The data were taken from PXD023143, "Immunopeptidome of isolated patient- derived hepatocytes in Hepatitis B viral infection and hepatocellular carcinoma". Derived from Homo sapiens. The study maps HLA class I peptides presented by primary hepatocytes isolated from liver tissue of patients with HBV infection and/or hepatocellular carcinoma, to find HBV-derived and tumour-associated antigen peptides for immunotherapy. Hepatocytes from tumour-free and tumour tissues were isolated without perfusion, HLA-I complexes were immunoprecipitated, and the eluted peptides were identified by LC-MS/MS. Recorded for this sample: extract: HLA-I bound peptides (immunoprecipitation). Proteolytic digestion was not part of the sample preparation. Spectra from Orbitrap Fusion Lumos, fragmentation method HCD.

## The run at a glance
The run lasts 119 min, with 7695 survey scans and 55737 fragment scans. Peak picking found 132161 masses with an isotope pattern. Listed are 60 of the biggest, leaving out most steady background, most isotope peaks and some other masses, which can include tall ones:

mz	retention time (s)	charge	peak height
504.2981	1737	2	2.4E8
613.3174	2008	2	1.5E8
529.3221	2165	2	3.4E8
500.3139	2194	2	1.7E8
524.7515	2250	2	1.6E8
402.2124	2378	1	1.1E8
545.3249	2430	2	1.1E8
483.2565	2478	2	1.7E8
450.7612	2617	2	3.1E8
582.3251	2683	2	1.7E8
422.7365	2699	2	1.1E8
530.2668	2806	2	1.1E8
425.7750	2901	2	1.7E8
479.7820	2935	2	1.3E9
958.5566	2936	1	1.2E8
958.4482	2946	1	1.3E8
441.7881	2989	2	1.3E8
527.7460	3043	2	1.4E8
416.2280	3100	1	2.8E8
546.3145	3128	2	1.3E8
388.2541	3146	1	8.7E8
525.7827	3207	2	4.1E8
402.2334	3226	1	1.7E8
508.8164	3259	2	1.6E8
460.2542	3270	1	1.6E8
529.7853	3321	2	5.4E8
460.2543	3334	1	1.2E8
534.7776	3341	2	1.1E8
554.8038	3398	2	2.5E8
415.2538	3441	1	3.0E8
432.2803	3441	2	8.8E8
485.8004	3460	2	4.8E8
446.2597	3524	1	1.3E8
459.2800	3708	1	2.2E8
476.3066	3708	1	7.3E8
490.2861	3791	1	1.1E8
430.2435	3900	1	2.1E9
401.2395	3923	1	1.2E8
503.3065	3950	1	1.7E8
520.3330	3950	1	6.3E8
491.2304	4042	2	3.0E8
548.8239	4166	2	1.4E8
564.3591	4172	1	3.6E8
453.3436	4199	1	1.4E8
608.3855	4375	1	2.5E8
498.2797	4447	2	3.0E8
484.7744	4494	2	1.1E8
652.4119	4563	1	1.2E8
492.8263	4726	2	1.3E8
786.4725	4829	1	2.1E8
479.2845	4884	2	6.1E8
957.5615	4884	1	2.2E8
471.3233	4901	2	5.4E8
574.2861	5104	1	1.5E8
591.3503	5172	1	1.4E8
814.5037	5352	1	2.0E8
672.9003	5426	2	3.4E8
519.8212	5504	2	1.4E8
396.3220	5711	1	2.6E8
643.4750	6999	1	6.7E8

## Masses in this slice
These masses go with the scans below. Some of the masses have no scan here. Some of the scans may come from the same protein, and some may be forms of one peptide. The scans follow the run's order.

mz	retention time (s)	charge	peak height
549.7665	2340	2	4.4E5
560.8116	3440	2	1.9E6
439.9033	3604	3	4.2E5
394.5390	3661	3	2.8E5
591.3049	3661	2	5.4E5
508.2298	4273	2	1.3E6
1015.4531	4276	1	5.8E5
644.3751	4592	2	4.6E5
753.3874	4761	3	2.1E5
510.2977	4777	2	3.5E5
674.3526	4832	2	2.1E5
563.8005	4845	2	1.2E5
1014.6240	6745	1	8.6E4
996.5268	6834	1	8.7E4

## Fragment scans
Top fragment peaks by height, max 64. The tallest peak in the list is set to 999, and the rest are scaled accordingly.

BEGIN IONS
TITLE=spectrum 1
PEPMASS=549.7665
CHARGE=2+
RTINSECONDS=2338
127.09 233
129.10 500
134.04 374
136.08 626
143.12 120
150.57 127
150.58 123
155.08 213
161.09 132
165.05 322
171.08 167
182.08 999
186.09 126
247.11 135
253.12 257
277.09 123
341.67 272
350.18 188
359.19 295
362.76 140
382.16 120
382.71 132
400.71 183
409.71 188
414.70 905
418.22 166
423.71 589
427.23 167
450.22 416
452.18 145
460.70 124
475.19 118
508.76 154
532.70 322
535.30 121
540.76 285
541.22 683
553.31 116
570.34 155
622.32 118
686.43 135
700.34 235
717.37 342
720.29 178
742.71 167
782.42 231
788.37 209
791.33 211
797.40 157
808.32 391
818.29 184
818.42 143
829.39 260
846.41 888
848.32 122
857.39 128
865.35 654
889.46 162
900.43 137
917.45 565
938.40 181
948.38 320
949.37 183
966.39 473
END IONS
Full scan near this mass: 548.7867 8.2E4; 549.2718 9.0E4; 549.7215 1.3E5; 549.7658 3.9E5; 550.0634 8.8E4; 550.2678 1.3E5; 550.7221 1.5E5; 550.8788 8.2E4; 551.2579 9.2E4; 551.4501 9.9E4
Match: QLRATM(ox)EAY (99%)
From: Annexin A7 (ANXA7, P20073)
Fragment assignments:
- 182.08: y1
- 414.70: b7-H2O²⁺
- 846.41: b7
- 136.08: imm Y
- 423.71: b7²⁺
- 917.45: b8
- 450.22: b8-H2O²⁺
- 717.37: b6
- 359.19: b6²⁺
- 540.76: prec-H2O²⁺
- 829.39: b7-NH3
- 253.12: y2
- 700.34: b6-NH3
- 782.42: b7-CH4SO
- 350.18: b6-H2O²⁺
- 570.34: b5
- 818.42: a7
- 900.43: b8-NH3
- 857.39: y7
- 277.09: int M(ox)E
- 382.16: y3
- 553.31: b5-NH3

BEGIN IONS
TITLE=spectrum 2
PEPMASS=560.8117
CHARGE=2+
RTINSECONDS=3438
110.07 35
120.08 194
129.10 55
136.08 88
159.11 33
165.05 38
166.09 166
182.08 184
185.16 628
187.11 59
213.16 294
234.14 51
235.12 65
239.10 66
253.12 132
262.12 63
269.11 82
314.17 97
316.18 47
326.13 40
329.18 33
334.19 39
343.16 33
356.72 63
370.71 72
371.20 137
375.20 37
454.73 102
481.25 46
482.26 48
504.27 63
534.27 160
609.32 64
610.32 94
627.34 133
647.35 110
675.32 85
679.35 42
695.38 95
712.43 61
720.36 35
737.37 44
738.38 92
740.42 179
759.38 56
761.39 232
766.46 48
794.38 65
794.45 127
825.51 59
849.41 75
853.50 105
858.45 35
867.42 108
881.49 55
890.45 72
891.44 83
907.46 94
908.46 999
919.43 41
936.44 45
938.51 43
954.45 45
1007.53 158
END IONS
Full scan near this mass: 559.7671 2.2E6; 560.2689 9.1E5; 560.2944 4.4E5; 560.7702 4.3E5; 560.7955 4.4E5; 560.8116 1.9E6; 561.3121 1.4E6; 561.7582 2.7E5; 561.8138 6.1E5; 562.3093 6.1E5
Match: IVFNIYHSK (99%)
From: SEC14-like protein 1 (SEC14L1, Q92503)
Fragment assignments:
- 908.46: y7
- 185.16: a2
- 213.16: b2
- 761.39: y6
- 120.08: imm F
- 534.27: y4
- 1007.53: y8
- 371.20: y3
- 647.35: y5
- 454.73: y7²⁺
- 136.08: imm Y
- 891.44: y7-NH3
- 890.45: y7-H2O
- 504.27: y8²⁺
- 262.12: int FN
- 129.10: y1-H2O
- 234.14: y2
- 375.20: int FNI
- 110.07: imm H

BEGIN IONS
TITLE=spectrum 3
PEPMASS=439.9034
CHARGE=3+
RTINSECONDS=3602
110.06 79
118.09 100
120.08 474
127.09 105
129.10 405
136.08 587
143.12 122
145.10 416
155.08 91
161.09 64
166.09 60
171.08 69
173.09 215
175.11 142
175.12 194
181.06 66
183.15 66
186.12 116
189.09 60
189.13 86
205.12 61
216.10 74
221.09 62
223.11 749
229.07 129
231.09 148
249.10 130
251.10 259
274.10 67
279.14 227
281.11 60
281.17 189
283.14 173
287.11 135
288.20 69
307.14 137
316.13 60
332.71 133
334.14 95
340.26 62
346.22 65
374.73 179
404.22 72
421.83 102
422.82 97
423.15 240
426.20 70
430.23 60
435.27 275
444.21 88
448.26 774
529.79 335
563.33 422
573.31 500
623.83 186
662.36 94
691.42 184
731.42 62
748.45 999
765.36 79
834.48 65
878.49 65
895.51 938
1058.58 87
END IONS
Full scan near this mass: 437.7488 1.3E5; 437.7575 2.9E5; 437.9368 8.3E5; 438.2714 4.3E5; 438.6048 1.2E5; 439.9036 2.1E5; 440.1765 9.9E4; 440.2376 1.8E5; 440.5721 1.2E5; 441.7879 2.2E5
Match: ATSYFGKQFLR (99%)
From: Golgi apparatus membrane protein TVP23 homolog B (TVP23B, Q9NYZ1)
Fragment assignments:
- 748.45: y6
- 895.51: y7
- 448.26: y7²⁺
- 223.11: int SY-CO
- 136.08: imm Y
- 573.31: y9²⁺
- 120.08: imm F
- 563.33: y4
- 145.10: a2
- 529.79: y8²⁺
- 435.27: y3
- 251.10: int SY
- 173.09: b2
- 175.12: y1
- 623.83: y10²⁺
- 691.42: y5
- 374.73: y6²⁺
- 186.12: int GK
- 155.08: b2-H2O
- 1058.58: y8
- 171.08: int TS-H2O
- 288.20: y2
- 878.49: y7-NH3
- 346.22: y5²⁺
- 161.09: int TS-CO
- 731.42: y6-NH3
- 189.09: int TS

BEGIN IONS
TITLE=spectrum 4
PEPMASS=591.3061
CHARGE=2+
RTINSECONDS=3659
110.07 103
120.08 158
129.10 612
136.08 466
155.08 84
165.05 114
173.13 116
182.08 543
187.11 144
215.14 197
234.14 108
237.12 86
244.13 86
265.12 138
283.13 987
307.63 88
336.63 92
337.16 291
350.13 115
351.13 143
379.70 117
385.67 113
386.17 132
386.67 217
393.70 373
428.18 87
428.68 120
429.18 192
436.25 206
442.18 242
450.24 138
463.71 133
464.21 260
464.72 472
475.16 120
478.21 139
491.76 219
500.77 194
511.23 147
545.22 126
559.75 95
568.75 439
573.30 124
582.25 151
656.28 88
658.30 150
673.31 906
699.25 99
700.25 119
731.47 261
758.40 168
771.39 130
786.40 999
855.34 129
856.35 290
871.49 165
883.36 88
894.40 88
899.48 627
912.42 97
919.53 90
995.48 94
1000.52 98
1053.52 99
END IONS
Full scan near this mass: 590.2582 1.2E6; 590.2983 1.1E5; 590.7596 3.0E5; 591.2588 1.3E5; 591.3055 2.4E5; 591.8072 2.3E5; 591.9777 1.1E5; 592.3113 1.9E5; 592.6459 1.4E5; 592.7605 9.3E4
Match: KFMEHIITY (99%)
From: Phosphatidate phosphatase LPIN2 (LPIN2, Q92539)
Fragment assignments:
- 786.40: b6
- 283.13: y2
- 673.31: b5
- 899.48: b7
- 182.08: y1
- 136.08: imm Y
- 393.70: b6²⁺
- 337.16: b5²⁺
- 491.76: b8-H2O²⁺
- 215.14: int IT
- 500.77: b8²⁺
- 758.40: a6
- 871.49: a7
- 120.08: imm F
- 511.23: int MEHI
- 450.24: b7²⁺
- 265.12: y2-H2O
- 545.22: int FMEH
- 110.07: imm H
- 1053.52: y8
- 1000.52: b8
- 656.28: b5-NH3

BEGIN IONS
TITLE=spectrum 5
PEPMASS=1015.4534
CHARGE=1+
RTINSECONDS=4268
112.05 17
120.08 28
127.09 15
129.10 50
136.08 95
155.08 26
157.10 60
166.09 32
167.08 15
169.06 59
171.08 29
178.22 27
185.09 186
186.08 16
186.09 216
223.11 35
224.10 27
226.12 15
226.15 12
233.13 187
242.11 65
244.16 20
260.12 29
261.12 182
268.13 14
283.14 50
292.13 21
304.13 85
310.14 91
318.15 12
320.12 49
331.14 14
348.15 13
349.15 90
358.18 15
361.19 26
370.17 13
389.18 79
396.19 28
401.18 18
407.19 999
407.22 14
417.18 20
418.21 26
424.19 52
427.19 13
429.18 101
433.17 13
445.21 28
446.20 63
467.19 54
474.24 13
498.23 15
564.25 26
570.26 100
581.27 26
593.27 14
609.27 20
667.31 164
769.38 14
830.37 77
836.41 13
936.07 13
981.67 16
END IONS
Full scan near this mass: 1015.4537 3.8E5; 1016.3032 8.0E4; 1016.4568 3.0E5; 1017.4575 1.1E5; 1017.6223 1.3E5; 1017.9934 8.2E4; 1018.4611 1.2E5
Match: GQYPYPSGF (99%)
From: Annexin A7 (ANXA7, P20073)
Fragment assignments:
- 407.19: y4
- 186.09: b2
- 233.13: int YP-CO
- 185.09: int PS
- 261.12: int YP
- 667.31: y6
- 429.18: b4-NH3
- 570.26: y5
- 136.08: imm Y
- 310.14: y3
- 349.15: b3
- 389.18: y4-H2O
- 830.37: y7
- 242.11: int PSG
- 446.20: b4
- 157.10: int PS-CO
- 424.19: int YPY
- 223.11: y2
- 166.09: y1
- 120.08: imm F
- 445.21: int PYPS
- 224.10: int PSG-H2O
- 418.21: a4
- 581.27: a5
- 292.13: y3-H2O
- 609.27: b5
- 358.18: int PYP
- 167.08: int PS-H2O
- 348.15: int YPS

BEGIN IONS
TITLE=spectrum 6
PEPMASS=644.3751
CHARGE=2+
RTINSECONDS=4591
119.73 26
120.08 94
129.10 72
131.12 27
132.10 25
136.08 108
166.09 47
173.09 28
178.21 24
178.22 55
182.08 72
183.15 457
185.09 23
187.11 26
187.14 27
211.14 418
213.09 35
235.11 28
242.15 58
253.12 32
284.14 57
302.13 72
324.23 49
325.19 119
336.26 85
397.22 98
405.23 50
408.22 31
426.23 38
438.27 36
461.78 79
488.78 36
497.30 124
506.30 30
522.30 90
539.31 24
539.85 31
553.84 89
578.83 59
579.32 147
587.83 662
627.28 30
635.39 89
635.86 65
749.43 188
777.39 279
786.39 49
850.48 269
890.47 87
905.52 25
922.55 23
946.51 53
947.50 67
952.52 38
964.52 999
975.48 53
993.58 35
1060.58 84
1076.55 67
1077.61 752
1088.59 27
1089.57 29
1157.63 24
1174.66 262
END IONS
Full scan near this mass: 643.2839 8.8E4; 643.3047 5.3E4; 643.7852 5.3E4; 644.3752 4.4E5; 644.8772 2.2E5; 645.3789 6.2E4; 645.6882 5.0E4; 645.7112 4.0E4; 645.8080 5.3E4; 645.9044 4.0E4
Match: LPLNTNIRLAY (99%)
From: Exportin-1 (XPO1, O14980)
Fragment assignments:
- 964.52: y8
- 1077.61: y9
- 587.83: y10²⁺
- 183.15: a2
- 211.14: b2
- 850.48: y7
- 1174.66: y10
- 749.43: y6
- 579.32: y10-NH3²⁺
- 325.19: int PLN
- 136.08: imm Y
- 522.30: y4
- 553.84: b10²⁺
- 635.39: y5
- 1060.58: y9-NH3
- 461.78: b8²⁺
- 182.08: y1
- 947.50: y8-NH3
- 635.86: prec-NH3²⁺
- 578.83: y10-H2O²⁺
- 946.51: y8-H2O
- 324.23: b3
- 426.23: int PLNT
- 438.27: b4
- 253.12: y2
- 235.11: y2-H2O
- 905.52: b8-NH3
- 1157.63: y10-NH3
- 539.31: b5
- 922.55: b8

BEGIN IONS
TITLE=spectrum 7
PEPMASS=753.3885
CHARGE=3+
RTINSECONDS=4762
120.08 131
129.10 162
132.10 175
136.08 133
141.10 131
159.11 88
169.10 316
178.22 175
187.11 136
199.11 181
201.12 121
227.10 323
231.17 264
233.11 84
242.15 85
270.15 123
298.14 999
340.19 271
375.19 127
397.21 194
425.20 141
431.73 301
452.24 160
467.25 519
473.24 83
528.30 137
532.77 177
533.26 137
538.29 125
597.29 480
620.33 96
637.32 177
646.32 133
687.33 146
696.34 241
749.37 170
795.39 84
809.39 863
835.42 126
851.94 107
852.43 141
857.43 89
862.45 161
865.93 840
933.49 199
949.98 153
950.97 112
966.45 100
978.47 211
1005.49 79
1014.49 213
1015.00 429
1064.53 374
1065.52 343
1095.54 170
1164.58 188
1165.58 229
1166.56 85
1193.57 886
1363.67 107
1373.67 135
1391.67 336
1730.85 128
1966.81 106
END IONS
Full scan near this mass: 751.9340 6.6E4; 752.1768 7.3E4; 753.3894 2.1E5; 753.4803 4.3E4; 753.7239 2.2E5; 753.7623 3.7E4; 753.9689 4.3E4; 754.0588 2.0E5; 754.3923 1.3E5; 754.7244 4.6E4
Match: SARHPAELAMEPTPELPAEVL (99%)
From: Lon protease homolog, mitochondrial (LONP1, P36776)
Fragment assignments:
- 298.14: int PAE
- 1193.57: b11
- 809.39: b15²⁺
- 865.93: b16²⁺
- 467.25: b9²⁺
- 597.29: b11²⁺
- 1015.00: b19²⁺+i
- 1064.53: b10
- 1391.67: b13
- 227.10: int EP
- 169.10: int PA
- 431.73: b8²⁺
- 340.19: int PEL
- 231.17: y2
- 696.34: b13²⁺
- 1165.58: a11
- 1014.49: b19²⁺
- 933.49: b9
- 397.21: int PAEV
- 199.11: int PT
- 532.77: b10²⁺
- 637.32: int PELPAE
- 132.10: y1
- 749.37: b7
- 862.45: b8
- 452.24: b4
- 949.98: b18²⁺
- 687.33: b13-H2O²⁺
- 425.20: int EPTP
- 528.30: y5
- 1373.67: b13-H2O
- 141.10: int PA-CO
- 1730.85: b16
- 375.19: b7²⁺
- 538.29: int PTPEL
- 620.33: b6
- 1005.49: b19-H2O²⁺

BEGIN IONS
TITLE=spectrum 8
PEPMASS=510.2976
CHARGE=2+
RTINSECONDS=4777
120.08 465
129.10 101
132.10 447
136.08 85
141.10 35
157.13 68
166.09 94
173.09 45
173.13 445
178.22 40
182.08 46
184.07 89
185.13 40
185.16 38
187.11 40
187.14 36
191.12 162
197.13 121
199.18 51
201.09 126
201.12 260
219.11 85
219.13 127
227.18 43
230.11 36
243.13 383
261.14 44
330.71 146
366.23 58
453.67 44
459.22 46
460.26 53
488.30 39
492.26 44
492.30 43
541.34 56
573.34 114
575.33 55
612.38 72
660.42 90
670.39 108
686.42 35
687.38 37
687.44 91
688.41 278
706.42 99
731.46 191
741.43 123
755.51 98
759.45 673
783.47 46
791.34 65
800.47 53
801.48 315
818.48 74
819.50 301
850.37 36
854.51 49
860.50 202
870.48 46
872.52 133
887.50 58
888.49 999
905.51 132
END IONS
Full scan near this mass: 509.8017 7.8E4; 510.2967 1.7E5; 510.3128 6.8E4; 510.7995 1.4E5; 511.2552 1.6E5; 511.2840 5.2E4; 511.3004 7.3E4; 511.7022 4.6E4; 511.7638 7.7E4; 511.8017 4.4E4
Match: FAIRSLAEL (99%)
From: Protein FAM114A2 (FAM114A2, Q9NRY5)
Fragment assignments:
- 888.49: b8
- 759.45: b7
- 120.08: imm F
- 132.10: y1
- 243.13: y2-H2O
- 801.48: y7
- 688.41: b6
- 860.50: a8
- 731.46: a7
- 191.12: a2
- 872.52: y8
- 201.09: int AE
- 670.39: y6-H2O
- 660.42: a6
- 219.11: b2
- 157.13: int AI-CO
- 575.33: b5
- 854.51: y8-H2O
- 783.47: y7-H2O
- 870.48: b8-H2O
- 173.09: int AE-CO
- 261.14: y2
- 185.13: int AI
- 488.30: b4
Another precursor seems to contribute: ISMKILNSL (2+), giving b2 201.12, y2 219.13, b4 460.26, b5 573.34, b6 686.42, y6 687.44, b7 800.47, y7 818.48, b8 887.50, y8 905.51

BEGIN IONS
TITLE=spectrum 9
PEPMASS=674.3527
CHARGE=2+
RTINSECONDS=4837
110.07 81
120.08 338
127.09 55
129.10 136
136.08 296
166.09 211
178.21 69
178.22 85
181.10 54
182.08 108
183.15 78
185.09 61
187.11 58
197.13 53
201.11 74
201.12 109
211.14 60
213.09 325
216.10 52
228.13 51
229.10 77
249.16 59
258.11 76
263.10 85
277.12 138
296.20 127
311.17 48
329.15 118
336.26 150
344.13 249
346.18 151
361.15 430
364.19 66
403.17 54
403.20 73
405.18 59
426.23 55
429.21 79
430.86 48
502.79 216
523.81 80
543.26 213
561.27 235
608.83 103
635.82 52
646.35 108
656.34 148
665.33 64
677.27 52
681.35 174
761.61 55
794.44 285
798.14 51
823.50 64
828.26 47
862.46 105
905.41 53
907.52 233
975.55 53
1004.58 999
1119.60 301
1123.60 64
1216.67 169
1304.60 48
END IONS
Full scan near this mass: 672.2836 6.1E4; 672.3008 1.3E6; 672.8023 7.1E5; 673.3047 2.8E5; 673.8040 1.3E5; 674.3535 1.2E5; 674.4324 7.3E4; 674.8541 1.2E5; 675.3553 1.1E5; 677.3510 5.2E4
Match: MPDPLLTRELY (99%)
From: Rho GTPase-activating protein 6 (ARHGAP6, O43182)
Fragment assignments:
- 1004.58: y8
- 1119.60: y9
- 136.08: imm Y
- 794.44: y6
- 344.13: b3
- 907.52: y7
- 502.79: y8²⁺
- 681.35: y5
- 1216.67: y10
- 182.08: y1
- 608.83: y10²⁺
- 229.10: b2
- 201.11: a2

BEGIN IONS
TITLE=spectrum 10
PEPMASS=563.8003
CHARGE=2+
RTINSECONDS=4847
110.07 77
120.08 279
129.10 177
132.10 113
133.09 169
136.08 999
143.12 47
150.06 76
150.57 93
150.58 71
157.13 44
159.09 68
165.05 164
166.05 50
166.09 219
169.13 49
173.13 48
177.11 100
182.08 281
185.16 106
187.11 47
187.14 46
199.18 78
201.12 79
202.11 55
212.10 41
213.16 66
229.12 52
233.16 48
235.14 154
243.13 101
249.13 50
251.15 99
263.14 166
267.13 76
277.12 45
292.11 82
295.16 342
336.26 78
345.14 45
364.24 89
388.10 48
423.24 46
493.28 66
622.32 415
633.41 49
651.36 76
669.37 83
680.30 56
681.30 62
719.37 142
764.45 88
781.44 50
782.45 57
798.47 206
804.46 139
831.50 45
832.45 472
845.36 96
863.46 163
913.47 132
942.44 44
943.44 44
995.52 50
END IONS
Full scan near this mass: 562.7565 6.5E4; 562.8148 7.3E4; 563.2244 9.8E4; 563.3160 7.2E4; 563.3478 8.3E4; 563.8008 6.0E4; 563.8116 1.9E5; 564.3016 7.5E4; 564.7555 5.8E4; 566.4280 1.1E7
Match: ILHAFSIYY (99%)
From: MAL-like protein (MALL, Q13021)
Fragment assignments:
- 136.08: imm Y
- 182.08: y1
- 120.08: imm F
- 364.24: b3
- 764.45: b7-H2O
- 669.37: b6
- 199.18: a2
- 110.07: imm H
- 651.36: b6-H2O
- 782.45: b7
- 345.14: y2
Another precursor seems to contribute: HLLEEPIYL (2+), giving y1 132.10, b2 251.15, y2 295.16, b4 493.28, b5 622.32, b6 719.37, b7 832.45, b8 995.52

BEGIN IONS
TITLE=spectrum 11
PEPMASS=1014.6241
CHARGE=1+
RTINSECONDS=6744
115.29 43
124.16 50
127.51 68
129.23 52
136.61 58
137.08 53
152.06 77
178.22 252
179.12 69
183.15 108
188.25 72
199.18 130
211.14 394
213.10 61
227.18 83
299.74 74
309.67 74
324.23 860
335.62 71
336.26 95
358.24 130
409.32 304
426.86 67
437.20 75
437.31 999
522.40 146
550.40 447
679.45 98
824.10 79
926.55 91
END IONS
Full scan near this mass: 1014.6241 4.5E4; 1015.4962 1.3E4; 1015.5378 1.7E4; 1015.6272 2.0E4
Match: PILIIEGFL (65%) / IPILIIEGF (35%)
Different peptides fit this precursor.
From: Nicotinamide riboside kinase 1 (NMRK1, Q9NWW6), if the peptide is right
Fragment assignments for the leading candidate:
- 437.31: b4
- 324.23: b3
- 550.40: b5
- 211.14: b2
- 409.32: a4
- 522.40: a5
- 199.18: int IL-CO
- 183.15: a2
- 227.18: int IL

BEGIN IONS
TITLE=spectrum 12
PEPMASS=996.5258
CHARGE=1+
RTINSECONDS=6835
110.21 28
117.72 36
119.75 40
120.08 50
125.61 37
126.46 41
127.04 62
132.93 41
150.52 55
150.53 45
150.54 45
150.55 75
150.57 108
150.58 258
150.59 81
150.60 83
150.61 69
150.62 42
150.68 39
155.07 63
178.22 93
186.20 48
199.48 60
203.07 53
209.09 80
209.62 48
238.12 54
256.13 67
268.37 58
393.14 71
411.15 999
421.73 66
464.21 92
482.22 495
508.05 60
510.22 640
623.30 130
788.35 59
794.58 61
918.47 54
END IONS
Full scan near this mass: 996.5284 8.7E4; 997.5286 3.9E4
Match: (pyro)-QPSDVLELL (99%)
From: Osteoclast-associated immunoglobulin-like receptor (OSCAR, Q8IYS5)
Fragment assignments:
- 411.15: b4
- 510.22: b5
- 482.22: a5
- 623.30: b6
- 209.09: b2
- 393.14: b4-H2O
- 203.07: int SD

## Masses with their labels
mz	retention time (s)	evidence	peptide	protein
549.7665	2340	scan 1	QLRATM(ox)EAY	ANXA7
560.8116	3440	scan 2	IVFNIYHSK	SEC14L1
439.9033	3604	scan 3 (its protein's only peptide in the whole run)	ATSYFGKQFLR	TVP23B (rests on one peptide)
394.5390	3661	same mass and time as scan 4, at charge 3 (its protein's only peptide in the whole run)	KFMEHIITY	LPIN2 (rests on one peptide)
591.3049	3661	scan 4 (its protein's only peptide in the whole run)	KFMEHIITY	LPIN2 (rests on one peptide)
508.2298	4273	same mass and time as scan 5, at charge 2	GQYPYPSGF	ANXA7
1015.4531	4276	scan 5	GQYPYPSGF	ANXA7
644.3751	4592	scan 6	LPLNTNIRLAY	XPO1
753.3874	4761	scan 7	SARHPAELAMEPTPELPAEVL	LONP1
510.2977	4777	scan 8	FAIRSLAEL	FAM114A2
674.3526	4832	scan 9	MPDPLLTRELY	ARHGAP6
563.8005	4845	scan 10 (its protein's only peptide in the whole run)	ILHAFSIYY	MALL (rests on one peptide)
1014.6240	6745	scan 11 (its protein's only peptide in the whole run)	PILIIEGFL (uncertain)	NMRK1, if the peptide is right (rests on one peptide)
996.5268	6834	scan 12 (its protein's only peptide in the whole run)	(pyro)-QPSDVLELL	OSCAR (rests on one peptide)

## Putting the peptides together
- Scans 1 and 5: 2 peptides of Annexin A7 (ANXA7, P20073). These scans cover residues 30-38 and 375-383 of its 488 residues.